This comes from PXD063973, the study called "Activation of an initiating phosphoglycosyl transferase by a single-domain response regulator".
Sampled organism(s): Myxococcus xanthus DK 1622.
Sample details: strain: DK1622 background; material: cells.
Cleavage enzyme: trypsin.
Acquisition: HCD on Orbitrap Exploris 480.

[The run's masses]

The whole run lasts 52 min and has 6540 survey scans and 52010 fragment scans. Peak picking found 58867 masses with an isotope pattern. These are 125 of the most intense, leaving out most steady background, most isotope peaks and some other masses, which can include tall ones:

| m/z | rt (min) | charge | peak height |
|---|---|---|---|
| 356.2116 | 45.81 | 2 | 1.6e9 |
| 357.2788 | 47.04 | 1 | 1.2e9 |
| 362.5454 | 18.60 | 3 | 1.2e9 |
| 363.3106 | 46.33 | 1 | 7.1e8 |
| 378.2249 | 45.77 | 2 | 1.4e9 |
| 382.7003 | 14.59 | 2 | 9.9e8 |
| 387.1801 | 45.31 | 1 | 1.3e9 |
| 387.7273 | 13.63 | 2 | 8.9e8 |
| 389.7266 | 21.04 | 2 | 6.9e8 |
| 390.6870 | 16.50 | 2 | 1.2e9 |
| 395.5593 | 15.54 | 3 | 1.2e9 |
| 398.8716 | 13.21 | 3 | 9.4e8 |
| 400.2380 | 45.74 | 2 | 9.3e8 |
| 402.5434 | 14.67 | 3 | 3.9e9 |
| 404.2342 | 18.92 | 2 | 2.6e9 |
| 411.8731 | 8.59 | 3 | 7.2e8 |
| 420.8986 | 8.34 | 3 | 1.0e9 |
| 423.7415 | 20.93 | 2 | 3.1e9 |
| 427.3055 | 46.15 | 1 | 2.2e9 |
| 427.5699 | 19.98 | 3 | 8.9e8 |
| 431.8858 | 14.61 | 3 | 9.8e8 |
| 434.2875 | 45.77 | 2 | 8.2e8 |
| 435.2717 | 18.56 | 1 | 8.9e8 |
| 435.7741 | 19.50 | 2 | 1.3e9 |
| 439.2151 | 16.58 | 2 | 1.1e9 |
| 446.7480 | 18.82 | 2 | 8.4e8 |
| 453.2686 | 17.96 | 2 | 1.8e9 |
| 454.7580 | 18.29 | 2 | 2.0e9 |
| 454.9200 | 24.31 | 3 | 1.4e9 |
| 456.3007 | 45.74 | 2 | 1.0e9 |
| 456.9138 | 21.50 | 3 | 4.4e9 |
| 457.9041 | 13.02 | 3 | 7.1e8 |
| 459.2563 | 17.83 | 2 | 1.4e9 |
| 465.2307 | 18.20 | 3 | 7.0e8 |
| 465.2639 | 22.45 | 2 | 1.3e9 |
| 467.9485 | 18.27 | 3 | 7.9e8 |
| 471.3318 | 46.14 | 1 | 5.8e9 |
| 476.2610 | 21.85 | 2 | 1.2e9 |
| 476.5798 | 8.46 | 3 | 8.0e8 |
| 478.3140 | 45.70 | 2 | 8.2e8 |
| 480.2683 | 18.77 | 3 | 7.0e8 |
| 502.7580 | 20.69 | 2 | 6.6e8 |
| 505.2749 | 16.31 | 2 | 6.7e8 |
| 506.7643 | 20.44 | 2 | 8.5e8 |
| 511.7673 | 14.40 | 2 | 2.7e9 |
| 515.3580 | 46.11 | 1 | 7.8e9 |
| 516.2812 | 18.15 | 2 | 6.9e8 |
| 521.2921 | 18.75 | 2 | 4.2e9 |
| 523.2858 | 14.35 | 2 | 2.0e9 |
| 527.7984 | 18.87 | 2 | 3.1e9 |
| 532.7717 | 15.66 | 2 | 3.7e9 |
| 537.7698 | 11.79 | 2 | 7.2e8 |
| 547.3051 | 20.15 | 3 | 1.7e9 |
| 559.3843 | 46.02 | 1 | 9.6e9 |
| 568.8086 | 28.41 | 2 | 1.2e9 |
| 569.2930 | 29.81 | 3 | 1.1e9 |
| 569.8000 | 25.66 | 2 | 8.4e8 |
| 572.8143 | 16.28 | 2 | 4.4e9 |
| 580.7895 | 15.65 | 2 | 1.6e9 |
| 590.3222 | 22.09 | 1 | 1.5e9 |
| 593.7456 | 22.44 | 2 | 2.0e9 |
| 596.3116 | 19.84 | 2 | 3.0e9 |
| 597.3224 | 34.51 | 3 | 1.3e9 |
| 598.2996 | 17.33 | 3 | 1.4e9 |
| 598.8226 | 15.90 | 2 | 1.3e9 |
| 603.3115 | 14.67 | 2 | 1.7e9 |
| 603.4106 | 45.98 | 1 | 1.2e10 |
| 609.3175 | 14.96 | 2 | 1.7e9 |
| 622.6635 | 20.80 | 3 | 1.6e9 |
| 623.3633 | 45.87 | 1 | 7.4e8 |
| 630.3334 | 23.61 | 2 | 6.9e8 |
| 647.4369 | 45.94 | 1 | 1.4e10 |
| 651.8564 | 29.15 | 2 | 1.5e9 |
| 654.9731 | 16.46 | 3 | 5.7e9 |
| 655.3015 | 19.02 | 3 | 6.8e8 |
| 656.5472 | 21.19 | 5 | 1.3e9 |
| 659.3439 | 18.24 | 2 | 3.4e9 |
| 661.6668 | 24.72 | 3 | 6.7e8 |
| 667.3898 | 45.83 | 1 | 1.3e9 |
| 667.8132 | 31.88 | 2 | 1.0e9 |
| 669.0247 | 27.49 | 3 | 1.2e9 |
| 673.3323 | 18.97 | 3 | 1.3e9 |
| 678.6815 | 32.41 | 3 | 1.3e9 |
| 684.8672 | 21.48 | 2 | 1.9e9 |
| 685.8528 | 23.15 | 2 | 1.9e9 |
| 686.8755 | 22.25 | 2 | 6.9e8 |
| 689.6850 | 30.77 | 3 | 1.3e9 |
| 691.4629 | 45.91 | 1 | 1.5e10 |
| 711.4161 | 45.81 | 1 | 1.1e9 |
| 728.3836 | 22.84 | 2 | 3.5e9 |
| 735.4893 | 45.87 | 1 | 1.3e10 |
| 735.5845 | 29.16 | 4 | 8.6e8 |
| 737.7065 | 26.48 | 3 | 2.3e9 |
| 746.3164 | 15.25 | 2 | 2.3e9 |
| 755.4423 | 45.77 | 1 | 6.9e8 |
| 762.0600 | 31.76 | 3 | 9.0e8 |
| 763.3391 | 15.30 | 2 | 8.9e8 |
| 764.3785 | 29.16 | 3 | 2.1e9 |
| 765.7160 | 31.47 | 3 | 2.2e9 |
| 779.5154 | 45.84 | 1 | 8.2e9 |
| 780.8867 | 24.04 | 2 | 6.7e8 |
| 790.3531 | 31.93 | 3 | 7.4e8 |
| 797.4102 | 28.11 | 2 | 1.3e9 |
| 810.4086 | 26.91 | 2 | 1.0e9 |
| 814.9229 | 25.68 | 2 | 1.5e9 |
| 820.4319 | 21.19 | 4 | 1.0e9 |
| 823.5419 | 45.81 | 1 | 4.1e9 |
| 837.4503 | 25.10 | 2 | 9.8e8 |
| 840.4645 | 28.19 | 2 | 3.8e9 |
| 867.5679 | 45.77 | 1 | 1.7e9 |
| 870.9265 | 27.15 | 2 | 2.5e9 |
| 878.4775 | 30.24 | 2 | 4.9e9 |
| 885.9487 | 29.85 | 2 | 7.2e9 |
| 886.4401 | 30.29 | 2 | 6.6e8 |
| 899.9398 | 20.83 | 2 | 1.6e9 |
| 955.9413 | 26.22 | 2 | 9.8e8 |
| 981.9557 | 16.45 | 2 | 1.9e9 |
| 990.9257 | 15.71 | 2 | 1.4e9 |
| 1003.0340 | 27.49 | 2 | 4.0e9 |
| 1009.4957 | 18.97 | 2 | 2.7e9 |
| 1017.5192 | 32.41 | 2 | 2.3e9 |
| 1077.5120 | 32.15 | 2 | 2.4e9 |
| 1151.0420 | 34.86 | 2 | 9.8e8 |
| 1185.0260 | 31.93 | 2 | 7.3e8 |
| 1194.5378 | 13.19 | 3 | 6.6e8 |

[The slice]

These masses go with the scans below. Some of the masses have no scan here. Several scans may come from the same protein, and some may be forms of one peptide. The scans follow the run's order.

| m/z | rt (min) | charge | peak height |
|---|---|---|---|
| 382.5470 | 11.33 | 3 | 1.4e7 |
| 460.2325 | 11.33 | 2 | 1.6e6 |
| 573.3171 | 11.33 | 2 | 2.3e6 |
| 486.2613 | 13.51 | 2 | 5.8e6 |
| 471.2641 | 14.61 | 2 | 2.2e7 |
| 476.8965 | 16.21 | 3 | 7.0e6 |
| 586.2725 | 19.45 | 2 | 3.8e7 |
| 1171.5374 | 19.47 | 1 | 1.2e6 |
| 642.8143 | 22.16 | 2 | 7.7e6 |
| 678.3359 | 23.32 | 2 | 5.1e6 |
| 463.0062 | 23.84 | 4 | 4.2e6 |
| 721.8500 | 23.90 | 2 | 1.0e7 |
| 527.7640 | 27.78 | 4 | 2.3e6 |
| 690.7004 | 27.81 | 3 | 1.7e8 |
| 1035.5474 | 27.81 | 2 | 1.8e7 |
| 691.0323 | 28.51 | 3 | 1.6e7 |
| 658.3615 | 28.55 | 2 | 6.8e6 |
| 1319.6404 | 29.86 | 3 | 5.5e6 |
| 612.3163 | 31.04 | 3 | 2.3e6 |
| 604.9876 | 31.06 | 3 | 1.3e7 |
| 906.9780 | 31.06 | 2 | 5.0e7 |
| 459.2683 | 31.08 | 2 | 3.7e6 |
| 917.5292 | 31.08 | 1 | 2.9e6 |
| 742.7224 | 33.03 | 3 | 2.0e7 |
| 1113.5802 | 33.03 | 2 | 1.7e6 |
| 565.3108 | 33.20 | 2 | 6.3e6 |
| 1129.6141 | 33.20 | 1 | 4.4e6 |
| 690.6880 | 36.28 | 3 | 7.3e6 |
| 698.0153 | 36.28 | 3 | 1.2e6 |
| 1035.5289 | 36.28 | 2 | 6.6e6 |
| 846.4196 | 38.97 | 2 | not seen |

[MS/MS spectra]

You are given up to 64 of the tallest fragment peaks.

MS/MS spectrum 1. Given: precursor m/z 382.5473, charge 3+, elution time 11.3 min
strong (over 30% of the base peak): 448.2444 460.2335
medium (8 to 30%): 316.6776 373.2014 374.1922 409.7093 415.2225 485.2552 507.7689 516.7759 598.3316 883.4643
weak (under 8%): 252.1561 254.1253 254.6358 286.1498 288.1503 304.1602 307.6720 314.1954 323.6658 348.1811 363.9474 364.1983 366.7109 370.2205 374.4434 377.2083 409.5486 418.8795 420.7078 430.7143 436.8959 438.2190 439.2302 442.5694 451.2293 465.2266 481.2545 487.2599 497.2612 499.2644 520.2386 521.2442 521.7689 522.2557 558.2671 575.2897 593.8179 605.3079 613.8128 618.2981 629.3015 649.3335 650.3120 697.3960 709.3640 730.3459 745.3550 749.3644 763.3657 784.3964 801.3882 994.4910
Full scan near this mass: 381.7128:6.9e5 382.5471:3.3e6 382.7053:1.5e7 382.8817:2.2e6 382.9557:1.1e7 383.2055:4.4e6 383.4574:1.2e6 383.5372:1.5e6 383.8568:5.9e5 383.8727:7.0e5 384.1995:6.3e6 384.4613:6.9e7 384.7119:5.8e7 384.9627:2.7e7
Assigned peaks: 252.1561 (y4(2+)), 316.6776 (y5(2+) +E), 374.1922 (y6(2+) +D), 409.7093 (y7(2+) +A), 460.2335 (y8(2+) +T), 516.7759 (y9(2+) +L), 314.1954 (y2-NH3), 307.6720 (y5-H2O(2+)), 730.3459 (y6-NH3), 801.3882 (y7-NH3), 451.2293 (y8-H2O(2+)), 507.7689 (y9-H2O(2+))
ID: LLTADETARR
Probability correct: 99%
Competing matches: n/a
From: Conserved domain protein (MXAN_3291, Q1D783)

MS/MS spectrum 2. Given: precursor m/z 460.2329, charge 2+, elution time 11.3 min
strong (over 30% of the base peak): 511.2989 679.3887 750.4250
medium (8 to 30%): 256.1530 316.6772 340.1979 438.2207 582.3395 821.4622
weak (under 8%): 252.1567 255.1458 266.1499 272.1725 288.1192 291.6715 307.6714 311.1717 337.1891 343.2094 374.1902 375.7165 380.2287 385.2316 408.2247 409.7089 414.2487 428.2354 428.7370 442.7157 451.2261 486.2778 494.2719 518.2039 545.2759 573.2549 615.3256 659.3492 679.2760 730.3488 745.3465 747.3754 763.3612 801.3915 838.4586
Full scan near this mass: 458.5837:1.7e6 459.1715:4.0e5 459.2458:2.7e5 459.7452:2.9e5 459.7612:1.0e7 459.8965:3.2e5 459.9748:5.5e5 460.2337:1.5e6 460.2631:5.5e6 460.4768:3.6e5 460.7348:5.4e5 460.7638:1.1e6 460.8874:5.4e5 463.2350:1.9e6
Compared with scan 1, the neutral mass is about 226.17 Da lighter. The two peak together, so the shorter may have broken off the longer in the ion source. The peaks in common include scan 1's y4(2+), y5(2+), y6(2+) and y7(2+).
Assigned peaks: 252.1567 (y4(2+)), 316.6772 (y5(2+) +E), 747.3754 (y6 +D), 374.1902 (y6(2+)), 409.7089 (y7(2+) +A), 288.1192 (b3 +TAD), 518.2039 (b5 +ET), 745.3465 (b7 +AR), 385.2316 (y3-NH3), 486.2778 (y4-NH3), 615.3256 (y5-NH3), 307.6714 (y5-H2O(2+)), 730.3488 (y6-NH3), 801.3915 (y7-NH3), 451.2261 (parent-H2O(2+))
ID: TADETARR
Probability correct: 90%
Competing matches: n/a
From: Conserved domain protein (MXAN_3291, Q1D783)

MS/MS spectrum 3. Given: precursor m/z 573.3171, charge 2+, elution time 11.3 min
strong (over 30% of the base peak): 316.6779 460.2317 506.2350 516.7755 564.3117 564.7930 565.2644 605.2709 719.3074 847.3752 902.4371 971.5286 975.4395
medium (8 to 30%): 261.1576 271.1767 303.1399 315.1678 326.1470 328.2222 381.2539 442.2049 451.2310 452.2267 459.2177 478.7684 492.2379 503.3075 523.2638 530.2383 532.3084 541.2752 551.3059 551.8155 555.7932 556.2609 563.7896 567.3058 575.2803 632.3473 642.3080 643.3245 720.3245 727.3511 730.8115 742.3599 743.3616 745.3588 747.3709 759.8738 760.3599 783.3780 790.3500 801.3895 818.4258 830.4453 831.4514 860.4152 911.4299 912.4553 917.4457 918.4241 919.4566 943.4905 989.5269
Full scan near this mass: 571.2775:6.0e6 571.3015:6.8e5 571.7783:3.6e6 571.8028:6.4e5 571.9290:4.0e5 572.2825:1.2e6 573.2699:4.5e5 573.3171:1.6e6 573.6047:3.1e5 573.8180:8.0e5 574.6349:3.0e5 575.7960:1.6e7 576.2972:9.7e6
The same neutral mass as scan 1, at another charge and at about the same time. The peaks in common include that scan's y5(2+), y8(2+) and y9(2+).
Assigned peaks: 503.3075 (y4), 632.3473 (y5 +E), 316.6779 (y5(2+)), 747.3709 (y6 +D), 818.4258 (y7 +A), 919.4566 (y8 +T), 460.2317 (y8(2+)), 516.7755 (y9(2+) +L), 328.2222 (b3 +LLT), 643.3245 (b6 +ADE), 971.5286 (b9 +TAR), 801.3895 (y7-NH3), 902.4371 (y8-NH3), 451.2310 (y8-H2O(2+)), 381.2539 (b4-H2O), 564.3117 (parent-H2O(2+)), 564.7930 (parent-NH3(2+))
ID: LLTADETARR
Probability correct: 99%
Competing matches: n/a
From: Conserved domain protein (MXAN_3291, Q1D783)
Likely co-fragmented peptide: GLGAGANPEM[Oxidation]GR/2 at m/z 573.27, with 541.2752 (b7), 605.2709 (y5), 790.3500 (y7), 847.3752 (y8)

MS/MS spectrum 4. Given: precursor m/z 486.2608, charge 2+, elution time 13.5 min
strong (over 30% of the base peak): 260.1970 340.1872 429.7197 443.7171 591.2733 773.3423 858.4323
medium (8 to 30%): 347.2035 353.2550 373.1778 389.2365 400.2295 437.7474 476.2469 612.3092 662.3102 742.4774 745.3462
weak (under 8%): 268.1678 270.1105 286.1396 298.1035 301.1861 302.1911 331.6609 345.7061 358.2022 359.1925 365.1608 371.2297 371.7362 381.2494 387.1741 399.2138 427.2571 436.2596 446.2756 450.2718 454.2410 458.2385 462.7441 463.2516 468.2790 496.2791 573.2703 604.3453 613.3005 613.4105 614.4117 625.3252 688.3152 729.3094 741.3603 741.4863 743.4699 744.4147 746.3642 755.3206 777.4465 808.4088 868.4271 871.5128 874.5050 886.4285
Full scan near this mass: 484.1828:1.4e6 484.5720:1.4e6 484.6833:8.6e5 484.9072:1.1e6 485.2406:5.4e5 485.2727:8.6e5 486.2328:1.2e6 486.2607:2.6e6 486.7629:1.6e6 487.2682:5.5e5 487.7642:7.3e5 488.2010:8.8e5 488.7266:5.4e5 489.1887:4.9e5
Against scan 3, the neutral mass is about 174.11 Da lighter. Moved by the same mass, divided by the ion's charge: that scan's y8 to 745.3462 (y7 here), y8(2+) to 373.1778 (y7(2+) here), y9(2+) to 429.7197 (y8(2+) here).
Assigned peaks: 347.2035 (y3 +TAR), 476.2469 (y4 +E), 591.2733 (y5 +D), 662.3102 (y6 +A), 331.6609 (y6(2+)), 745.3462 (y7 +T[Dehydrated]), 373.1778 (y7(2+)), 858.4323 (y8 +L), 429.7197 (y8(2+)), 381.2494 (b4), 496.2791 (b5 +D), 625.3252 (b6 +E), 458.2385 (y4-H2O), 353.2550 (a4), 468.2790 (a5), 268.1678 (LT[Dehydrated]A internal), 270.1105 (T[Dehydrated]AD internal)
ID: LLT[Dehydrated]ADETAR
Probability correct: 90%
Competing matches: n/a
From: Conserved domain protein (MXAN_3291, Q1D783)

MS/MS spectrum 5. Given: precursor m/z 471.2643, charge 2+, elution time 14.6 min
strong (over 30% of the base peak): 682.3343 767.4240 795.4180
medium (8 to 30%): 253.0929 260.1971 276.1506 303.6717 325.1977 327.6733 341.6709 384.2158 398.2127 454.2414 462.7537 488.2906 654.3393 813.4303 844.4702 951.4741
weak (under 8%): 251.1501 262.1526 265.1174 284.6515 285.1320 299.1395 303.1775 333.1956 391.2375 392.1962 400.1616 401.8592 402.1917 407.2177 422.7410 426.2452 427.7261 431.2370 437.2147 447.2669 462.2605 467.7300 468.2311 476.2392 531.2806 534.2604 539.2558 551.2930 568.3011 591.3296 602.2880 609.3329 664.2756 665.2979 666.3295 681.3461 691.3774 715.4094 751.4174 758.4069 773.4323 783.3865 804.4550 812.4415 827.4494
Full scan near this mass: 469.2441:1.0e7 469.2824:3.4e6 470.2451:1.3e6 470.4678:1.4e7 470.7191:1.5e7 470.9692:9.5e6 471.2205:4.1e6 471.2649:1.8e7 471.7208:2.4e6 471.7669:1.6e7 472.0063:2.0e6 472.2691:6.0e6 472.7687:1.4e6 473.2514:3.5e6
Assigned peaks: 260.1971 (y2 +LK), 391.2375 (y3 +M), 488.2906 (y4 +P), 773.4323 (y6 +RE), 844.4702 (y7 +A), 422.7410 (y7(2+)), 325.1977 (b3 +PAR), 454.2414 (b4 +E), 551.2930 (b5 +P), 276.1506 (b5(2+)), 682.3343 (b6 +M), 341.6709 (b6(2+)), 795.4180 (b7 +L), 398.2127 (b7(2+)), 827.4494 (y7-NH3), 437.2147 (b4-NH3), 426.2452 (a4), 654.3393 (a6), 767.4240 (a7), 462.2605 (parent-H2O(2+)), 462.7537 (parent-NH3(2+))
ID: PAREPMLK
Probability correct: 99%
Competing matches: n/a
From: Conserved domain protein (MXAN_3291, Q1D783)

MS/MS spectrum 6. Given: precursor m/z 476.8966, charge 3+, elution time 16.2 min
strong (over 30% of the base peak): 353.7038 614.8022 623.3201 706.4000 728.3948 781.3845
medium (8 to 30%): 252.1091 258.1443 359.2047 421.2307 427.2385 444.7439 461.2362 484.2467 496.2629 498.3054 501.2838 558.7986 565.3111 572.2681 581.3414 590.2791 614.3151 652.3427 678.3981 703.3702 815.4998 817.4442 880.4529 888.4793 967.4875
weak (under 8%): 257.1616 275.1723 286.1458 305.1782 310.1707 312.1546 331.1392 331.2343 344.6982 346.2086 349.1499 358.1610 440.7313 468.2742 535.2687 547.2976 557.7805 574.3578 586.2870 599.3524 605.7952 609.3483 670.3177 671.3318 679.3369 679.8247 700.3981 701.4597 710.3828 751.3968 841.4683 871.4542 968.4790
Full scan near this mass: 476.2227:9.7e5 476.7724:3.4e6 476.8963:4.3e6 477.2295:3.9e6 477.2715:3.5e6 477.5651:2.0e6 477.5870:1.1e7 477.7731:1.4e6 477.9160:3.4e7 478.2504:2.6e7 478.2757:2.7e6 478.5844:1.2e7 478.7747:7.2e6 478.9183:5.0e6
Assigned peaks: 652.3427 (y5), 781.3845 (y6 +E), 880.4529 (y7 +V), 440.7313 (y7(2+)), 967.4875 (y8 +S), 484.2467 (y8(2+)), 557.7805 (y9(2+) +F), 586.2870 (y10(2+) +G), 614.8022 (y11(2+) +G), 258.1443 (y2-H2O), 605.7952 (y11-H2O(2+)), 670.3177 (y12-H2O(2+)), 349.1499 (GGFS internal)
ID: AEGGFSVEGYREK
Probability correct: 99%
Competing matches: n/a
From: Conserved domain protein (MXAN_3291, Q1D783)

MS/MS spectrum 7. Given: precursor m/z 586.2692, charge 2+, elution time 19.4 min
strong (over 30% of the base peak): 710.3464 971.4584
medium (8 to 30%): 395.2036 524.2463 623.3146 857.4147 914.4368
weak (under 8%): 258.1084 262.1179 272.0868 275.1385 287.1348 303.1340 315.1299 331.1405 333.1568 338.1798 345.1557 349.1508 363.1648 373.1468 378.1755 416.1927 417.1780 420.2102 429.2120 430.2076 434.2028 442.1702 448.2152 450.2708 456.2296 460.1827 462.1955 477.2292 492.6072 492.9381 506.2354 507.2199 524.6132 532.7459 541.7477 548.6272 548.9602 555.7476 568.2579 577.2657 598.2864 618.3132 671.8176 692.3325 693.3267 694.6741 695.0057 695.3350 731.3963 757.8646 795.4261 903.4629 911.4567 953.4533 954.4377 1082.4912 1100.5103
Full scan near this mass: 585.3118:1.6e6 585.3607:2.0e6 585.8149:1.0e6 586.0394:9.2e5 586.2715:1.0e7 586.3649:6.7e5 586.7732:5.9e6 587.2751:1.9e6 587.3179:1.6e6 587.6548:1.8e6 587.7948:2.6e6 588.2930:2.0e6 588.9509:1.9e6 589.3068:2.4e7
Relative to scan 6, the neutral mass is about 257.14 Da lighter. Moved by the same mass, divided by the ion's charge: scan 6's y5 to 395.2036 (y3 here), y6 to 524.2463 (y4 here), y7 to 623.3146 (y5 here), y8 to 710.3464 (y6 here), y9(2+) to 429.2120 (y7(2+) here).
Assigned peaks: 338.1798 (y2 +YR), 395.2036 (y3 +G), 524.2463 (y4 +E), 623.3146 (y5 +V), 710.3464 (y6 +S), 857.4147 (y7 +F), 429.2120 (y7(2+)), 914.4368 (y8 +G), 971.4584 (y9 +G), 1100.5103 (y10 +E), 258.1084 (b3 +AEG), 315.1299 (b4 +G), 462.1955 (b5 +F), 378.1755 (y3-NH3), 506.2354 (y4-H2O), 507.2199 (y4-NH3), 692.3325 (y6-H2O), 693.3267 (y6-NH3), 420.2102 (y7-H2O(2+)), 953.4533 (y9-H2O), 954.4377 (y9-NH3), 477.2292 (y9-H2O(2+)), 1082.4912 (y10-H2O), 541.7477 (y10-H2O(2+)), 287.1348 (a4), 434.2028 (a5), 577.2657 (parent-H2O(2+)), 262.1179 (GGF internal), 349.1508 (GGFS internal)
ID: AEGGFSVEGYR
Probability correct: 90%
Competing matches: n/a
From: Conserved domain protein (MXAN_3291, Q1D783)

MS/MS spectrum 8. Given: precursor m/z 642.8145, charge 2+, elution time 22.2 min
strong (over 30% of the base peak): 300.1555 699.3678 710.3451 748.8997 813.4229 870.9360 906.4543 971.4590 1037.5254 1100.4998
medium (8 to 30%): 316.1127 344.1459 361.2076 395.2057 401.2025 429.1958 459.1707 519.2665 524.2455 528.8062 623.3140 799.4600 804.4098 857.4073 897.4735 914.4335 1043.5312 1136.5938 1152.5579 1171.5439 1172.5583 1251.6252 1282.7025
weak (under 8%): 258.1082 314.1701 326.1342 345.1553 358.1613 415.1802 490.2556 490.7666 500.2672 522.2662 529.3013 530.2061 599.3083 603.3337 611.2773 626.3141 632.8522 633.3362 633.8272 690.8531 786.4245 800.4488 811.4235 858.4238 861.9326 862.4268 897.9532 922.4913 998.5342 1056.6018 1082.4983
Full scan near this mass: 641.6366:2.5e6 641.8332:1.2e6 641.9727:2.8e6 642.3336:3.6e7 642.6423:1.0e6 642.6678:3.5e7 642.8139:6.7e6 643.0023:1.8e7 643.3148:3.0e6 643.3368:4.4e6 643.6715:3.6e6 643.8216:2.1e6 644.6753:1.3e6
Compared with scan 7, this peptide measures about 113.09 Da heavier. Recurring here: that scan's y3, y4, y5, y6, y7, y8, y9 and y10.
Assigned peaks: 395.2057 (y3 +GYR), 524.2455 (y4 +E), 623.3140 (y5 +V), 710.3451 (y6 +S), 857.4073 (y7 +F), 914.4335 (y8 +G), 971.4590 (y9 +G), 1100.4998 (y10 +E), 1171.5439 (y11 +A), 314.1701 (b3 +LAE), 1082.4983 (y10-H2O), 258.1082 (AEG internal)
ID: LAEGGFSVEGYR
Probability correct: 99%
Competing matches: n/a
From: Conserved domain protein (MXAN_3291, Q1D783)

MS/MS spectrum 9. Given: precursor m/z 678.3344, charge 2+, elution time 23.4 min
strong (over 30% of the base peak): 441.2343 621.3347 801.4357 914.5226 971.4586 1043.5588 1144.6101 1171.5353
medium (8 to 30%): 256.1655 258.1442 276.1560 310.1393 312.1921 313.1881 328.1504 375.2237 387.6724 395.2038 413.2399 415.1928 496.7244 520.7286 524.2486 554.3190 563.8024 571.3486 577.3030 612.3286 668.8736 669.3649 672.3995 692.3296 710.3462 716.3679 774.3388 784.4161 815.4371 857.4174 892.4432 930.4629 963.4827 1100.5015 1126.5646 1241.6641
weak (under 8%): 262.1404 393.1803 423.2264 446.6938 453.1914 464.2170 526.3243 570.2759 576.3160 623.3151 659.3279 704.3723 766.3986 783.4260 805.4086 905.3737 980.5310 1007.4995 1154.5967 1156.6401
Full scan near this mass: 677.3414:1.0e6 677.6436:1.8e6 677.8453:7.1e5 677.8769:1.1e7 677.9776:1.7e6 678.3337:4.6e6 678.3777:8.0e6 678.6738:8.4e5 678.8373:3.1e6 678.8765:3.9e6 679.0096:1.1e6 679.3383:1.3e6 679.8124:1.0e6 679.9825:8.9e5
Relative to scan 8, this peptide measures about 71.04 Da heavier. Shared peaks include that scan's y3, y4, y5, y6, y7, y9, y10 and y11.
Assigned peaks: 395.2038 (y3 +GYR), 524.2486 (y4 +E), 623.3151 (y5 +V), 710.3462 (y6 +S), 857.4174 (y7 +F), 971.4586 (y9 +GG), 1100.5015 (y10 +E), 1171.5353 (y11 +A), 256.1655 (b3 +ALA), 692.3296 (y6-H2O)
ID: ALAEGGFSVEGYR
Probability correct: 99%
Competing matches: n/a
From: Conserved domain protein (MXAN_3291, Q1D783)

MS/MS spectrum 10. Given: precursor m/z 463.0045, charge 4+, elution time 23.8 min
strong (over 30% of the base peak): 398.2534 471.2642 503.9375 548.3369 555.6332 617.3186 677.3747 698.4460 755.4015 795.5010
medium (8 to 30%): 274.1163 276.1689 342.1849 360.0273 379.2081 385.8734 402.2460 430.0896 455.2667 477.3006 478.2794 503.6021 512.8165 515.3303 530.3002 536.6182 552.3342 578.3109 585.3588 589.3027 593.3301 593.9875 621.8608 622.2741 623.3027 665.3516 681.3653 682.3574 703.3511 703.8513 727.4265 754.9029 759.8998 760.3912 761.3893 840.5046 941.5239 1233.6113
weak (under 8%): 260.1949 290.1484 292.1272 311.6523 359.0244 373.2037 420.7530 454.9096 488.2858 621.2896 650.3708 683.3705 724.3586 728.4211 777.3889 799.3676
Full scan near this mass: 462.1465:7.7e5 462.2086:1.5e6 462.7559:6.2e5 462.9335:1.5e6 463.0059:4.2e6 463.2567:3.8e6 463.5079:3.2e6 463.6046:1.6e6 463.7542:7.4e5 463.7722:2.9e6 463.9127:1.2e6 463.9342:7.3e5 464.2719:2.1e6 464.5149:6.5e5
Assigned peaks: 260.1949 (y2 +LK), 941.5239 (y8), 471.2642 (y8(2+)), 617.3186 (y10(2+) +YE), 754.9029 (y12(2+) +FK), 503.6021 (y12(3+)), 536.6182 (y13(3+) +V), 555.6332 (y14(3+) +G), 593.3301 (y15(3+) +L), 488.2858 (b5), 681.3653 (b12(2+)), 342.1849 (PML internal), 503.9375 (y12(3+) iso1), 755.4015 (y12(2+) iso1)
ID: ALGVFKYEPAREPMLK
Probability correct: 99%
Competing matches: n/a
From: Conserved domain protein (MXAN_3291, Q1D783)

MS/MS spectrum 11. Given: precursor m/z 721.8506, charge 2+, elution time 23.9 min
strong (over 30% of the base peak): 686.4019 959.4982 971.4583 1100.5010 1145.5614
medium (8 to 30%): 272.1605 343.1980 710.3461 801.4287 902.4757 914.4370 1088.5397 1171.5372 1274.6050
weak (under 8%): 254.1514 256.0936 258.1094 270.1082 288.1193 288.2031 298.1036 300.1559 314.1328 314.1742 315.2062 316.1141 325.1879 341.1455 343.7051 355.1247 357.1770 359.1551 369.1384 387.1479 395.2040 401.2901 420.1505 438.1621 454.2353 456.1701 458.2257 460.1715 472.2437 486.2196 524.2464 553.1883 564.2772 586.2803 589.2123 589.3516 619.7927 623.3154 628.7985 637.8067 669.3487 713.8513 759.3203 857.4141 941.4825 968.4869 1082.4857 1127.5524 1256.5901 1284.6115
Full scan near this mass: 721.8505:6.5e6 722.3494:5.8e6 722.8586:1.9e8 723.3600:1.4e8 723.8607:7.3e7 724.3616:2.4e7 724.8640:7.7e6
Compared with scan 9, the neutral mass is about 87.03 Da heavier. Recurring here: that scan's y3, y4, y5, y6, y7, y9, y10 and y11. Moved by the same mass: scan 9's b3 to 343.1980 (b4 here).
Assigned peaks: 395.2040 (y3 +GYR), 524.2464 (y4 +E), 623.3154 (y5 +V), 710.3461 (y6 +S), 857.4141 (y7 +F), 914.4370 (y8 +G), 971.4583 (y9 +G), 1100.5010 (y10 +E), 1171.5372 (y11 +A), 1284.6115 (y12 +L), 272.1605 (b3 +SAL), 343.1980 (b4 +A), 472.2437 (b5 +E), 586.2803 (b7 +GG), 1082.4857 (y10-H2O), 254.1514 (b3-H2O), 325.1879 (b4-H2O), 258.1094 (AEG internal)
ID: SALAEGGFSVEGYR
Probability correct: 99%
Competing matches: n/a
From: Conserved domain protein (MXAN_3291, Q1D783)

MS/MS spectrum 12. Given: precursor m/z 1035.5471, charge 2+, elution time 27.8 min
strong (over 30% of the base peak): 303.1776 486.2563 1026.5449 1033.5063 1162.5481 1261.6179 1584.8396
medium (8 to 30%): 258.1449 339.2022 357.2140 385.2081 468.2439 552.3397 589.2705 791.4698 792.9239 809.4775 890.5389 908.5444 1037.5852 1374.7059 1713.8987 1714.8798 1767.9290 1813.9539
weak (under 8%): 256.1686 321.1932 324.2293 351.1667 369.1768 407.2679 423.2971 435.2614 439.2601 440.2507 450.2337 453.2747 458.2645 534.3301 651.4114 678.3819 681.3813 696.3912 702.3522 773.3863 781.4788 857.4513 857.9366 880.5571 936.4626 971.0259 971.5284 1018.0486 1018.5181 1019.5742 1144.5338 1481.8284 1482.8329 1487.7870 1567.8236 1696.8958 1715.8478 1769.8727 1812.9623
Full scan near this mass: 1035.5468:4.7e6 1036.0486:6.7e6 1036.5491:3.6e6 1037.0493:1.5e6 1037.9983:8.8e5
Assigned peaks: 303.1776 (y2 +QR), 589.2705 (y5 +GND), 702.3522 (y6 +L), 773.3863 (y7 +A), 936.4626 (y8 +Y), 1033.5063 (y9 +P), 1162.5481 (y10 +E), 1261.6179 (y11 +V), 1374.7059 (y12 +L), 1487.7870 (y13 +L), 1584.8396 (y14 +P), 792.9239 (y14(2+)), 1713.8987 (y15 +E), 857.4513 (y15(2+)), 1812.9623 (y16 +V), 971.0259 (y17(2+) +K), 258.1449 (b2 +EK), 357.2140 (b3 +V), 486.2563 (b4 +E), 696.3912 (b6 +PL), 809.4775 (b7 +L), 908.5444 (b8 +V), 1037.5852 (b9 +E), 1481.8284 (b13), 1767.9290 (b16 +GND), 1144.5338 (y10-H2O), 1567.8236 (y14-NH3), 339.2022 (b3-H2O), 468.2439 (b4-H2O), 678.3819 (b6-H2O), 791.4698 (b7-H2O), 890.5389 (b8-H2O), 1019.5742 (b9-H2O), 458.2645 (a4), 781.4788 (a7), 880.5571 (a8), 1026.5449 (parent-H2O(2+)), 324.2293 (PLL internal), 423.2971 (PLLV internal), 453.2747 (EPLL internal), 552.3397 (PLLVE internal), 971.5284 (y17(2+) iso1), 1482.8329 (b13 iso1), 1813.9539 (y16 iso1)
ID: EKVEPLLVEPYALGNDQR
Probability correct: 99%
Competing matches: n/a
From: Conserved domain protein (MXAN_3291, Q1D783)

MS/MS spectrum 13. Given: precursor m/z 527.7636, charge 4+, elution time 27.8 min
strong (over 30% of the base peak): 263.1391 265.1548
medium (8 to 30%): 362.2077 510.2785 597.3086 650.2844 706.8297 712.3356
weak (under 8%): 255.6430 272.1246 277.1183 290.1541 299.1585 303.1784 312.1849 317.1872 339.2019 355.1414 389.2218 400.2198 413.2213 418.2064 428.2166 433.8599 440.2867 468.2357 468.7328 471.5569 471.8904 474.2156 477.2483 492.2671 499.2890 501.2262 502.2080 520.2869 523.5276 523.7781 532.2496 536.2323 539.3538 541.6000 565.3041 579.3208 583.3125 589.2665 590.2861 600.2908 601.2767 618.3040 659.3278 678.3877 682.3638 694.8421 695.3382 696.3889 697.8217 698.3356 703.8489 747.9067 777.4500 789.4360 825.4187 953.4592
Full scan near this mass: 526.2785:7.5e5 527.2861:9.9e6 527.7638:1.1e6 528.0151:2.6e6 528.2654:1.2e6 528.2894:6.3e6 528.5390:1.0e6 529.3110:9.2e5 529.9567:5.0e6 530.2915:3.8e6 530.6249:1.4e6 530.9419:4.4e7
Against scan 12, this peptide measures about 37.95 Da heavier. Recurring here: scan 12's b6, y2 and y5.
Assigned peaks: 303.1784 (y2 +QR), 418.2064 (y3 +D), 532.2496 (y4 +N), 589.2665 (y5 +G), 468.7328 (y8(2+) +YAL), 650.2844 (y11(2+) +VE[Cation:Ca]P), 706.8297 (y12(2+) +L), 583.3125 (b5), 696.3889 (b6 +L), 703.8489 (b12(2+)), 697.8217 (y12-H2O(2+)), 339.2019 (b3-H2O), 565.3041 (b5-H2O), 678.3877 (b6-H2O), 659.3278 (b11-H2O(2+)), 694.8421 (b12-H2O(2+)), 695.3382 (b12-NH3(2+))
ID: EKVEPLLVEPYALGNDQR with a calcium ion in place of two protons (+37.947 Da) (unlocalised)
Probability correct: 90%
Competing matches: n/a
From: Conserved domain protein (MXAN_3291, Q1D783)

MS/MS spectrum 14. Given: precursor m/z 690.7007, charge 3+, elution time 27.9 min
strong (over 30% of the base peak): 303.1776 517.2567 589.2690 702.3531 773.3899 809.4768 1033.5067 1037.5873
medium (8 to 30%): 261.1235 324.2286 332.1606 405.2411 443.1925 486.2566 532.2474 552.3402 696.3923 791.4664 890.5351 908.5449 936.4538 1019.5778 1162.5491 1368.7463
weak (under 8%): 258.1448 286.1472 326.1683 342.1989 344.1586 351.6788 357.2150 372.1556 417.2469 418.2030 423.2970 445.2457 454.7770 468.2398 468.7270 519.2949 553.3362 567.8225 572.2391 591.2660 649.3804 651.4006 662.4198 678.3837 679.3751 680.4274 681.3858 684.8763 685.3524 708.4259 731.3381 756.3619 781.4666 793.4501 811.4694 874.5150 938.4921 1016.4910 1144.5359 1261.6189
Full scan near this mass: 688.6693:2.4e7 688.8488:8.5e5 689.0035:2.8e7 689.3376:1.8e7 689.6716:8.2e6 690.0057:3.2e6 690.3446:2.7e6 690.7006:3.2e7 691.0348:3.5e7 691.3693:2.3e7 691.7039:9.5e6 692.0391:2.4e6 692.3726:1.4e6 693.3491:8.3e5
Same neutral mass as scan 12, at another charge and at about the same time. Shared peaks include scan 12's y2, y5, y6, y7, y8, y9, y10 and y11.
Assigned peaks: 303.1776 (y2 +QR), 418.2030 (y3 +D), 532.2474 (y4 +N), 589.2690 (y5 +G), 702.3531 (y6 +L), 351.6788 (y6(2+)), 773.3899 (y7 +A), 936.4538 (y8 +Y), 468.7270 (y8(2+)), 1033.5067 (y9 +P), 517.2567 (y9(2+)), 1162.5491 (y10 +E), 1261.6189 (y11 +V), 258.1448 (b2 +EK), 357.2150 (b3 +V), 486.2566 (b4 +E), 696.3923 (b6 +PL), 809.4768 (b7 +L), 405.2411 (b7(2+)), 908.5449 (b8 +V), 454.7770 (b8(2+)), 1037.5873 (b9 +E), 519.2949 (b9(2+)), 567.8225 (b10(2+) +P), 1368.7463 (b12 +YA), 684.8763 (b12(2+)), 572.2391 (y5-NH3), 756.3619 (y7-NH3), 1144.5359 (y10-H2O), 678.3837 (b6-H2O), 791.4664 (b7-H2O), 890.5351 (b8-H2O), 1019.5778 (b9-H2O), 261.1235 (PY internal), 324.2286 (PLL internal), 326.1683 (VEP internal), 332.1606 (PYA internal), 423.2970 (PLLV internal), 445.2457 (PYAL internal), 552.3402 (PLLVE internal)
ID: EKVEPLLVEPYALGNDQR
Probability correct: 99%
Competing matches: n/a
From: Conserved domain protein (MXAN_3291, Q1D783)

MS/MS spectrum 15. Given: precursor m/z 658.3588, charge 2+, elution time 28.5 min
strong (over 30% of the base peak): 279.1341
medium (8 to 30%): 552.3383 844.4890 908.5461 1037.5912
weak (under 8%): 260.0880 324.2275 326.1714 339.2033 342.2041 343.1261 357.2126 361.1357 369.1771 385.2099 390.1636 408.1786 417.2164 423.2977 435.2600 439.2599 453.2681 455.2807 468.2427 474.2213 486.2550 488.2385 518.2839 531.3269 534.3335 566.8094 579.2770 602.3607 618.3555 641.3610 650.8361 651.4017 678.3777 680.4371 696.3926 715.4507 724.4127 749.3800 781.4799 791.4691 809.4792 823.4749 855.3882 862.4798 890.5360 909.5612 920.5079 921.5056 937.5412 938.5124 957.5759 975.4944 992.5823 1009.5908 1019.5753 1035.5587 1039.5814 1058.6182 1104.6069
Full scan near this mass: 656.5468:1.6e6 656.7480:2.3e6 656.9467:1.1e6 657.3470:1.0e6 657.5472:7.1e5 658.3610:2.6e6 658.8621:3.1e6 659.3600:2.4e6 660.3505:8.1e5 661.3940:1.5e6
Compared with scan 12, this peptide measures about 754.38 Da lighter. Shared peaks include scan 12's b3, b4, b6, b7, b8 and b9. Shifted by that mass: scan 12's y9 to 279.1341 (y2 here), y10 to 408.1786 (y3 here).
Assigned peaks: 279.1341 (y2 +PY), 408.1786 (y3 +E), 357.2126 (b3 +EKV), 486.2550 (b4 +E), 696.3926 (b6 +PL), 809.4792 (b7 +L), 908.5461 (b8 +V), 1037.5912 (b9 +E), 390.1636 (y3-H2O), 339.2033 (b3-H2O), 468.2427 (b4-H2O), 678.3777 (b6-H2O), 791.4691 (b7-H2O), 890.5360 (b8-H2O), 1019.5753 (b9-H2O), 781.4799 (a7), 1009.5908 (a9), 324.2275 (PLL internal), 326.1714 (VEP internal), 342.2041 (LVE internal), 423.2977 (PLLV internal), 453.2681 (EPLL internal), 552.3383 (PLLVE internal)
ID: EKVEPLLVEPY
Probability correct: 99%
Competing matches: n/a
From: Conserved domain protein (MXAN_3291, Q1D783)

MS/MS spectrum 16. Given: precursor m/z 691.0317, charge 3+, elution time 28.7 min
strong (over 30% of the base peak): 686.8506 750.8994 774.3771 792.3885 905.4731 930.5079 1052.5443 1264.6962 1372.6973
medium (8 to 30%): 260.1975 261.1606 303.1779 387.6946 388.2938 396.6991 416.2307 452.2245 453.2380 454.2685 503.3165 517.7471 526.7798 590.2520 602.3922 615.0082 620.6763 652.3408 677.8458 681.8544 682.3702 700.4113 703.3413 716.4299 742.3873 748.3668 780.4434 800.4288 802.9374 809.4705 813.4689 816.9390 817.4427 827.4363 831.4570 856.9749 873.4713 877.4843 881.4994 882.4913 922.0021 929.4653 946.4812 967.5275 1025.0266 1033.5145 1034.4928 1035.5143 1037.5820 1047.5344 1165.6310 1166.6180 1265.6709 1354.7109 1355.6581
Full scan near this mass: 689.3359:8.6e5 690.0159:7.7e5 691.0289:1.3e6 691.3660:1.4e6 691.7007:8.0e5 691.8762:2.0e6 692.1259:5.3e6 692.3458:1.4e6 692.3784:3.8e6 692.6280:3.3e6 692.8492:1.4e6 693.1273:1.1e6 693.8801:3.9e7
Against scan 14, this peptide measures about 0.99 Da heavier. The peaks in common include scan 14's b7, b9 and y2. Moved by the same mass, divided by the ion's charge: that scan's y5 to 590.2520, y6 to 703.3413, y7 to 774.3771, y9 to 1034.4928, y9(2+) to 517.7471.
Assigned peaks: 303.1779 (y2 +QR), 590.2520 (y5 +GN[Deamidated]D), 703.3413 (y6 +L), 774.3771 (y7 +A), 387.6946 (y7(2+)), 1034.4928 (y9 +PY), 517.7471 (y9(2+)), 809.4705 (b7), 1037.5820 (b9 +VE), 827.4363 (b15(2+))
ID: EKVEPLLVEPYALGN[Deamidated]DQR
Probability correct: 55%
Competing matches: n/a
From: Conserved domain protein (MXAN_3291, Q1D783), if the peptide is right

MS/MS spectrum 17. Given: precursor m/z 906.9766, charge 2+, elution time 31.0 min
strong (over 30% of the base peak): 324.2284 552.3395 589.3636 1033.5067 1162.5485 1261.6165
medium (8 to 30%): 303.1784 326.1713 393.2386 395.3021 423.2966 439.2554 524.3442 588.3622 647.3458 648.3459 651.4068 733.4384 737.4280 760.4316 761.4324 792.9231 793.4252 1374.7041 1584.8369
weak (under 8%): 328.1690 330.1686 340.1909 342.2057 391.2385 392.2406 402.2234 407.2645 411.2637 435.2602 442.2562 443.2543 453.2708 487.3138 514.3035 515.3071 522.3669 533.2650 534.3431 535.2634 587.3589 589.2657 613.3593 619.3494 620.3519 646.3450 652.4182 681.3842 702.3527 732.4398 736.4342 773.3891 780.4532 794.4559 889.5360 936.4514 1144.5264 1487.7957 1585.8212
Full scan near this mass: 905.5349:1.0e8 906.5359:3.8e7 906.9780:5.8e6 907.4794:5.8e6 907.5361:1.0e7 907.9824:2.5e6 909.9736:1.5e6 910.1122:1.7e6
Against scan 12, this peptide measures about 257.14 Da lighter. The peaks in common include scan 12's y8, y9, y10, y11, y12, y13, y14 and y14(2+). Moved by the same mass: scan 12's b6 to 439.2554 (b4 here), b7 to 552.3395 (b5 here), b8 to 651.4068 (b6 here), b9 to 780.4532 (b7 here).
Assigned peaks: 303.1784 (y2 +QR), 589.2657 (y5 +GND), 702.3527 (y6 +L), 773.3891 (y7 +A), 936.4514 (y8 +Y), 1033.5067 (y9 +P), 1162.5485 (y10 +E), 1261.6165 (y11 +V), 1374.7041 (y12 +L), 1487.7957 (y13 +L), 1584.8369 (y14 +P), 792.9231 (y14(2+)), 326.1713 (b3 +VEP), 439.2554 (b4 +L), 552.3395 (b5 +L), 651.4068 (b6 +V), 780.4532 (b7 +E), 411.2637 (a4), 524.3442 (a5), 324.2284 (PLL internal), 423.2966 (PLLV internal), 453.2708 (EPLL internal), 793.4252 (y14(2+) iso1)
ID: VEPLLVEPYALGNDQR
Probability correct: 99%
Competing matches: n/a
From: Conserved domain protein (MXAN_3291, Q1D783)

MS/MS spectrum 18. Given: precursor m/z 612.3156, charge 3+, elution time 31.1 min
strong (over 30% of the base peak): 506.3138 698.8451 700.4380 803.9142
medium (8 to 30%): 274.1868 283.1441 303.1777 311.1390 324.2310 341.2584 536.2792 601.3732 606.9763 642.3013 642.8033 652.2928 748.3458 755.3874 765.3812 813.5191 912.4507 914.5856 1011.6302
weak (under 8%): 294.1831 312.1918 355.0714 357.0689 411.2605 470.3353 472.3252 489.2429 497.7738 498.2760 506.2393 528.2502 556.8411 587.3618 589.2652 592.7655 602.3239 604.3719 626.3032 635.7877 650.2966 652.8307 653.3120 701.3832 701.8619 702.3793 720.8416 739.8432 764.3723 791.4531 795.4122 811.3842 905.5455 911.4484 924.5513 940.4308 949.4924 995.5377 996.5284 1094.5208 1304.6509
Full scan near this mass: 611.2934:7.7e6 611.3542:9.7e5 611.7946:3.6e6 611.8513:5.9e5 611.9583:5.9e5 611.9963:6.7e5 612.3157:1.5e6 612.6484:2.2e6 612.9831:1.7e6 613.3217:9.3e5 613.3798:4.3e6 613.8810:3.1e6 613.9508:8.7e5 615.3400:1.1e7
Assigned peaks: 303.1777 (y2 +QR), 528.2502 (y9(2+)), 592.7655 (y10(2+) +E), 642.3013 (y11(2+) +V), 698.8451 (y12(2+) +L), 755.3874 (y13(2+) +L), 803.9142 (y14(2+) +P), 536.2792 (y14(3+)), 940.4308 (y8-H2O), 324.2310 (PLL internal), 642.8033 (y11(2+) iso1)
ID: VEPLLVEPYALGNDQR plus a sodium ion in place of a proton (+21.982 Da), site not determined
Probability correct: 40%
Competing matches: n/a
From: Conserved domain protein (MXAN_3291, Q1D783), if the peptide is right

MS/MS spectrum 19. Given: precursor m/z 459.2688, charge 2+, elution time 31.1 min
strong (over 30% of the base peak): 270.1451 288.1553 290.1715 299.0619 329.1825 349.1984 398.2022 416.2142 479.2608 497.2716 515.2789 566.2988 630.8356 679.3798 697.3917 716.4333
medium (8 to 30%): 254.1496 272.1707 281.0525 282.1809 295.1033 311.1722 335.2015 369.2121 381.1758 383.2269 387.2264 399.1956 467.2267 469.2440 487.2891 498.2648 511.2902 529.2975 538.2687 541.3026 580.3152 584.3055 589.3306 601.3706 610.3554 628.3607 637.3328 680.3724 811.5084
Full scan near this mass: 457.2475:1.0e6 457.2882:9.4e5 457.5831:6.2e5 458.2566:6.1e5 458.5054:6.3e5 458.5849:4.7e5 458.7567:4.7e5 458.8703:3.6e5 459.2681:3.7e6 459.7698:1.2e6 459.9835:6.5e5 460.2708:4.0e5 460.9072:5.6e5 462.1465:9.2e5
Assigned peaks: 290.1715 (y3 +SAL), 329.1825 (b3 +VQT), 416.2142 (b4 +S), 515.2789 (b5 +V), 628.3607 (b6 +L), 311.1722 (b3-H2O), 398.2022 (b4-H2O), 497.2716 (b5-H2O), 610.3554 (b6-H2O), 697.3917 (b7-H2O), 487.2891 (a5), 270.1451 (TSV-H2O internal), 288.1553 (TSV internal), 387.2264 (SVLS internal)
ID: VQTSVLSAL
Probability correct: 90%
Competing matches: n/a
From: Conserved domain protein (MXAN_3291, Q1D783)

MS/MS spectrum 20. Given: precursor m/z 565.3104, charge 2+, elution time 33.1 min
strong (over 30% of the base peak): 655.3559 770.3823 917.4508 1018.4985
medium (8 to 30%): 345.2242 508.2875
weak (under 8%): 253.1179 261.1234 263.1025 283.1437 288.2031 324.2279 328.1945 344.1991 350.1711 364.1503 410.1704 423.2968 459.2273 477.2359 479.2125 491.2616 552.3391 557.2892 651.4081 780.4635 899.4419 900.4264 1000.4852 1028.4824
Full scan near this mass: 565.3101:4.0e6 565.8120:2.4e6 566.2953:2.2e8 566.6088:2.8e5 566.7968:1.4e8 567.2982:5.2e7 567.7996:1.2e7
Relative to scan 17, this peptide measures about 683.33 Da lighter. Shared peaks include that scan's b5 and b6. Shifted by that mass: scan 17's y8 to 253.1179 (y2 here), y9 to 350.1711 (y3 here), y10 to 479.2125 (y4 here).
Assigned peaks: 253.1179 (y2 +YA), 350.1711 (y3 +P), 479.2125 (y4 +E), 552.3391 (b5), 651.4081 (b6 +V)
ID: VEPLLVEPYA
Probability correct: 85%
Competing matches: n/a
From: Conserved domain protein (MXAN_3291, Q1D783)

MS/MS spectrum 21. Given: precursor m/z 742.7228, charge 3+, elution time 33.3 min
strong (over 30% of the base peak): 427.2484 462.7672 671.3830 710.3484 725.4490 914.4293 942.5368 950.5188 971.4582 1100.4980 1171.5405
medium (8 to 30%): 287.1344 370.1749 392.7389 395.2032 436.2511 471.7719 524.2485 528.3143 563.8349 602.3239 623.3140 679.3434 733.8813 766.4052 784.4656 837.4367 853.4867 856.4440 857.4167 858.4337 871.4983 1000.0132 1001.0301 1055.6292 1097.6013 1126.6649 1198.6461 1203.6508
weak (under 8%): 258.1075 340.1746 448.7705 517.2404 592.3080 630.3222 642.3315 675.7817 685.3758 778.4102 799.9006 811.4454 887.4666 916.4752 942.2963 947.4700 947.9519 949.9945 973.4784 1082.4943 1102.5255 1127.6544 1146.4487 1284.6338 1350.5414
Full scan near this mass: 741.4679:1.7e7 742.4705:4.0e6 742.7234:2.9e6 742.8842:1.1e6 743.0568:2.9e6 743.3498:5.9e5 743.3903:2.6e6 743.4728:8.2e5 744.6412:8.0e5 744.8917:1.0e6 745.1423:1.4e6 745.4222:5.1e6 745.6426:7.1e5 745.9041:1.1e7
Relative to scan 11, this peptide measures about 783.46 Da heavier. Shared peaks include scan 11's y5, y6, y7, y8, y9, y10, y11 and y12. Moved by the same mass: scan 11's b3 to 1055.6292 (b10 here), b4 to 1126.6649 (b11 here).
Assigned peaks: 395.2032 (y3 +GYR), 524.2485 (y4 +E), 623.3140 (y5 +V), 710.3484 (y6 +S), 857.4167 (y7 +F), 914.4293 (y8 +G), 971.4582 (y9 +G), 1100.4980 (y10 +E), 1171.5405 (y11 +A), 1284.6338 (y12 +L), 671.3830 (b6), 784.4656 (b7 +L), 392.7389 (b7(2+)), 871.4983 (b8 +S), 436.2511 (b8(2+)), 942.5368 (b9 +A), 471.7719 (b9(2+)), 1055.6292 (b10 +L), 528.3143 (b10(2+)), 1126.6649 (b11 +A), 563.8349 (b11(2+)), 685.3758 (b14(2+) +EGG), 916.4752 (b18(2+)), 1082.4943 (y10-H2O), 853.4867 (b8-H2O), 427.2484 (b8-H2O(2+)), 462.7672 (b9-H2O(2+)), 258.1075 (AEG internal)
ID: RVQTSVLSALAEGGFSVEGYR
Probability correct: 99%
Competing matches: n/a
From: Conserved domain protein (MXAN_3291, Q1D783)

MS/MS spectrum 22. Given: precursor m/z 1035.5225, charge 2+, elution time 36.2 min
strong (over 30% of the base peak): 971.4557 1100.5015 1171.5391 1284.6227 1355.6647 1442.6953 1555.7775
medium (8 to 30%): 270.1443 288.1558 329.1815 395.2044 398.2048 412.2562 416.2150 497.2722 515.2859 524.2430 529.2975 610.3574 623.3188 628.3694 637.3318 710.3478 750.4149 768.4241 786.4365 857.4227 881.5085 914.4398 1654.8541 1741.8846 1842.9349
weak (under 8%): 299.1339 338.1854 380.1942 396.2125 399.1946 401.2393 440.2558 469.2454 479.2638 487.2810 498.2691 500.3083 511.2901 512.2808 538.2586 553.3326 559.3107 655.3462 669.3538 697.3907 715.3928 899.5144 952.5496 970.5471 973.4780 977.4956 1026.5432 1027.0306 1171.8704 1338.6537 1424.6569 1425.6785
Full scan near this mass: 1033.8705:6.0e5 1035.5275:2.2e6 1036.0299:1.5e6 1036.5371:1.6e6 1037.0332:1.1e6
Relative to scan 21, this peptide measures about 156.12 Da lighter. The peaks in common include scan 21's y5, y6, y7, y8, y9, y10, y11 and y12. Shifted by that mass: scan 21's b8 to 715.3928 (b7 here), b9 to 786.4365 (b8 here), b10 to 899.5144 (b9 here), b11 to 970.5471 (b10 here).
Assigned peaks: 338.1854 (y2 +YR), 395.2044 (y3 +G), 524.2430 (y4 +E), 623.3188 (y5 +V), 710.3478 (y6 +S), 857.4227 (y7 +F), 914.4398 (y8 +G), 971.4557 (y9 +G), 1100.5015 (y10 +E), 1171.5391 (y11 +A), 1284.6227 (y12 +L), 1355.6647 (y13 +A), 1442.6953 (y14 +S), 1555.7775 (y15 +L), 1654.8541 (y16 +V), 1741.8846 (y17 +S), 1842.9349 (y18 +T), 329.1815 (b3 +VQT), 416.2150 (b4 +S), 515.2859 (b5 +V), 628.3694 (b6 +L), 715.3928 (b7 +S), 786.4365 (b8 +A), 899.5144 (b9 +L), 970.5471 (b10 +A), 1338.6537 (y13-NH3), 1424.6569 (y14-H2O), 1425.6785 (y14-NH3), 977.4956 (y19-NH3(2+)), 398.2048 (b4-H2O), 399.1946 (b4-NH3), 497.2722 (b5-H2O), 610.3574 (b6-H2O), 697.3907 (b7-H2O), 768.4241 (b8-H2O), 881.5085 (b9-H2O), 952.5496 (b10-H2O), 1026.5432 (parent-H2O(2+)), 1027.0306 (parent-NH3(2+)), 270.1443 (TSV-H2O internal), 288.1558 (TSV internal), 401.2393 (TSVL internal)
ID: VQTSVLSALAEGGFSVEGYR
Probability correct: 90%
Competing matches: n/a
From: Conserved domain protein (MXAN_3291, Q1D783)

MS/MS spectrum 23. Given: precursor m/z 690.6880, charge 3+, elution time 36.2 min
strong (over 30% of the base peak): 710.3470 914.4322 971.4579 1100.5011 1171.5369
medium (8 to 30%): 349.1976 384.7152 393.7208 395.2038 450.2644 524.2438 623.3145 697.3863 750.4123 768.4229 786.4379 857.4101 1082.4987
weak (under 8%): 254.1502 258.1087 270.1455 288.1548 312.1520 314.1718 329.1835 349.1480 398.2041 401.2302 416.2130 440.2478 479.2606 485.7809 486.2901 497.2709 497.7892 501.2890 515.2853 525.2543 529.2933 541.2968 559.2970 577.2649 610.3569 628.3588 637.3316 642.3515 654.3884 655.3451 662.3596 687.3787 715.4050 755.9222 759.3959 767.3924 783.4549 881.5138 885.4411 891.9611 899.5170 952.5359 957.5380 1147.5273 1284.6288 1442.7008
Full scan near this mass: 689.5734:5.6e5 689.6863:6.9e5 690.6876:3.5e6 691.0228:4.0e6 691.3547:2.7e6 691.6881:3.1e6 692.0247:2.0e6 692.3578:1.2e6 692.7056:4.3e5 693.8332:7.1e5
The same neutral mass as scan 22, in a different charge state and at about the same time. Recurring here: scan 22's y6, y7, y8, y9, y10, y11, y12 and y14.
Assigned peaks: 395.2038 (y3 +GYR), 524.2438 (y4 +E), 623.3145 (y5 +V), 710.3470 (y6 +S), 857.4101 (y7 +F), 914.4322 (y8 +G), 971.4579 (y9 +G), 1100.5011 (y10 +E), 1171.5369 (y11 +A), 1284.6288 (y12 +L), 1442.7008 (y14 +SA), 329.1835 (b3 +VQT), 416.2130 (b4 +S), 515.2853 (b5 +V), 628.3588 (b6 +L), 715.4050 (b7 +S), 786.4379 (b8 +A), 899.5170 (b9 +L), 1082.4987 (y10-H2O), 577.2649 (y11-H2O(2+)), 312.1520 (b3-NH3), 398.2041 (b4-H2O), 497.2709 (b5-H2O), 610.3569 (b6-H2O), 697.3863 (b7-H2O), 768.4229 (b8-H2O), 881.5138 (b9-H2O), 952.5359 (b10-H2O), 258.1087 (AEG internal), 270.1455 (TSV-H2O internal), 288.1548 (TSV internal), 314.1718 (LAE internal), 349.1480 (GGFS internal)
ID: VQTSVLSALAEGGFSVEGYR
Probability correct: 99%
Competing matches: n/a
From: Conserved domain protein (MXAN_3291, Q1D783)

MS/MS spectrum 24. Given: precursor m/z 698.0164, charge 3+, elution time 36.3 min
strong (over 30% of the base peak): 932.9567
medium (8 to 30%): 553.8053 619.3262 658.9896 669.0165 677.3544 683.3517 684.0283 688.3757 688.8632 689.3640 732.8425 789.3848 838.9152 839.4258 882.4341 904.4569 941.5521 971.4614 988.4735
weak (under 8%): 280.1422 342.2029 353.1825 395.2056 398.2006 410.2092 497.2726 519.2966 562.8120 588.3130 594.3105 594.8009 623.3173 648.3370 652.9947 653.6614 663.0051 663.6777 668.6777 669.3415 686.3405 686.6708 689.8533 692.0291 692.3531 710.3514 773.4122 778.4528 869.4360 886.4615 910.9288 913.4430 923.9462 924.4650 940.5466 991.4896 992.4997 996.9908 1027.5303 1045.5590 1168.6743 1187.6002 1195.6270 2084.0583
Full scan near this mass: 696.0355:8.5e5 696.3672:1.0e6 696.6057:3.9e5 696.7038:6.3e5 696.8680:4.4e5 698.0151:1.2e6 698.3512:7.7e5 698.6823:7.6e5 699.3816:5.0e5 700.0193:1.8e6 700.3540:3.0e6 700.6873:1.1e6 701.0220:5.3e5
Relative to scan 23, the neutral mass is about 21.99 Da heavier. The peaks in common include scan 23's y3, y5, y6 and y9.
Assigned peaks: 395.2056 (y3 +GYR), 623.3173 (y5 +VE), 710.3514 (y6 +S), 971.4614 (y9 +GGF), 732.8425 (y14(2+)), 789.3848 (y15(2+) +L), 838.9152 (y16(2+) +V), 882.4341 (y17(2+) +S), 932.9567 (y18(2+) +T), 996.9908 (y19(2+) +Q), 923.9462 (y18-H2O(2+)), 988.4735 (y19-NH3(2+)), 398.2006 (b4-H2O), 497.2726 (b5-H2O)
ID: VQTSVLSALAEGGFSVEGYR, carrying a sodium ion in place of a proton (+21.982 Da) at an undetermined site
Probability correct: 90%
Competing matches: n/a
From: Conserved domain protein (MXAN_3291, Q1D783)

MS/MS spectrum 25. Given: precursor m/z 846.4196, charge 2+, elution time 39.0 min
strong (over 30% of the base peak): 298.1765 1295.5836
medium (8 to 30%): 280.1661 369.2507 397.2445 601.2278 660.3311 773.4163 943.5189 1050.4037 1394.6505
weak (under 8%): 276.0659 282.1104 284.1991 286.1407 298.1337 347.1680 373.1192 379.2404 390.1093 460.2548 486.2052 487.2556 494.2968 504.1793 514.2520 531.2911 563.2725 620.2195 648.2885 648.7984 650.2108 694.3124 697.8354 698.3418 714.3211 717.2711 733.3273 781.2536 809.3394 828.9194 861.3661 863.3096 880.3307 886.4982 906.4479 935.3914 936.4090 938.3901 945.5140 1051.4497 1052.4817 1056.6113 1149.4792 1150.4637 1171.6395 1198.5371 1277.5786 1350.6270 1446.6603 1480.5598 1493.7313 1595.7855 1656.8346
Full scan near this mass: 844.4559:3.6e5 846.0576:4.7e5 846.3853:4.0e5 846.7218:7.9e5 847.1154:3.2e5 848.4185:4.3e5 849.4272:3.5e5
Assigned peaks: 563.2725 (y5), 694.3124 (y6 +M), 809.3394 (y7 +D), 938.3901 (y8 +E), 1051.4497 (y9 +L), 1198.5371 (y10 +F), 1295.5836 (y11 +P), 648.2885 (y11(2+)), 1394.6505 (y12 +V), 697.8354 (y12(2+)), 1493.7313 (y13 +V), 298.1765 (b3 +PTV), 397.2445 (b4 +V), 494.2968 (b5 +P), 1446.6603 (b13), 1277.5786 (y11-H2O), 280.1661 (b3-H2O), 379.2404 (b4-H2O), 369.2507 (a4), 487.2556 (PFLE internal), 733.3273 (PFLEDM internal), 698.3418 (y12(2+) iso1)
ID: PTVVPFLEDMSDDVK
Probability correct: 90%
Competing matches: n/a
From: Conserved domain protein (MXAN_3291, Q1D783)

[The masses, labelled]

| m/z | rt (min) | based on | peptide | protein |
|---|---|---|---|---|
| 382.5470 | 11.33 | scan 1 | LLTADETARR | Conserved domain protein (Q1D783) |
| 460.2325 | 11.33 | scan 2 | TADETARR | Conserved domain protein (Q1D783) |
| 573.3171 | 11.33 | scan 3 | LLTADETARR | Conserved domain protein (Q1D783) |
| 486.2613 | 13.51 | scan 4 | LLT[Dehydrated]ADETAR | Conserved domain protein (Q1D783) |
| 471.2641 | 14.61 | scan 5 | PAREPMLK | Conserved domain protein (Q1D783) |
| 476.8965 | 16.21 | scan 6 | AEGGFSVEGYREK | Conserved domain protein (Q1D783) |
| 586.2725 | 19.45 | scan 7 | AEGGFSVEGYR | Conserved domain protein (Q1D783) |
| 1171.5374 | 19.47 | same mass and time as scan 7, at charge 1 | AEGGFSVEGYR | Conserved domain protein (Q1D783) |
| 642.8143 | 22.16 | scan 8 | LAEGGFSVEGYR | Conserved domain protein (Q1D783) |
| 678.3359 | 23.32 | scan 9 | ALAEGGFSVEGYR | Conserved domain protein (Q1D783) |
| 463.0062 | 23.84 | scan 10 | ALGVFKYEPAREPMLK | Conserved domain protein (Q1D783) |
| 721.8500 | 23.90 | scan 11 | SALAEGGFSVEGYR | Conserved domain protein (Q1D783) |
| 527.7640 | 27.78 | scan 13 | EKVEPLLVEPYALGNDQR + a calcium ion in place of two protons (+37.947 Da) (site open) | Conserved domain protein (Q1D783) |
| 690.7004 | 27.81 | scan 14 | EKVEPLLVEPYALGNDQR | Conserved domain protein (Q1D783) |
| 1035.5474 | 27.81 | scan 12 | EKVEPLLVEPYALGNDQR | Conserved domain protein (Q1D783) |
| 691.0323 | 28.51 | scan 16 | EKVEPLLVEPYALGN[Deamidated]DQR (uncertain) | Conserved domain protein (Q1D783), if the peptide is right |
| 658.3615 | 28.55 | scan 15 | EKVEPLLVEPY | Conserved domain protein (Q1D783) |
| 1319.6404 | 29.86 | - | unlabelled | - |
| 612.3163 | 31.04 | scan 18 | VEPLLVEPYALGNDQR + a sodium ion in place of a proton (+21.982 Da) (site open) (only a guess) | Conserved domain protein (Q1D783), if the peptide is right |
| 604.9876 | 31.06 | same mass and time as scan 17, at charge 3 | VEPLLVEPYALGNDQR | Conserved domain protein (Q1D783) |
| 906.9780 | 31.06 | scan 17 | VEPLLVEPYALGNDQR | Conserved domain protein (Q1D783) |
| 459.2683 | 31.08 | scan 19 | VQTSVLSAL | Conserved domain protein (Q1D783) |
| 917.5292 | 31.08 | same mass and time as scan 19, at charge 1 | VQTSVLSAL | Conserved domain protein (Q1D783) |
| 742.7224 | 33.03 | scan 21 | RVQTSVLSALAEGGFSVEGYR | Conserved domain protein (Q1D783) |
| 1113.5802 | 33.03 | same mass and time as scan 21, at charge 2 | RVQTSVLSALAEGGFSVEGYR | Conserved domain protein (Q1D783) |
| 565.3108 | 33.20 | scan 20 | VEPLLVEPYA | Conserved domain protein (Q1D783) |
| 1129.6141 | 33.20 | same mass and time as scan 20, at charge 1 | VEPLLVEPYA | Conserved domain protein (Q1D783) |
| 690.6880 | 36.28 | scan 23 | VQTSVLSALAEGGFSVEGYR | Conserved domain protein (Q1D783) |
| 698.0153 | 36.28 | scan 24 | VQTSVLSALAEGGFSVEGYR with a sodium ion in place of a proton (+21.982 Da) (unlocalised) | Conserved domain protein (Q1D783) |
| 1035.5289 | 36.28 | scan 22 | VQTSVLSALAEGGFSVEGYR | Conserved domain protein (Q1D783) |
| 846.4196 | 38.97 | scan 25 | PTVVPFLEDMSDDVK | Conserved domain protein (Q1D783) |

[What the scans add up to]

- Scans 1, 2, 3, 4, 5, 6, 7, 8, 9, 10, 11, 12, 13, 14, 15, 17, 19, 20, 21, 22, 23, 24 and 25: 18 peptides of Conserved domain protein (MXAN_3291, Q1D783). These scans cover residues 155-169 and 175-238 of its 243 residues. Scans 16 and 18 may belong here too.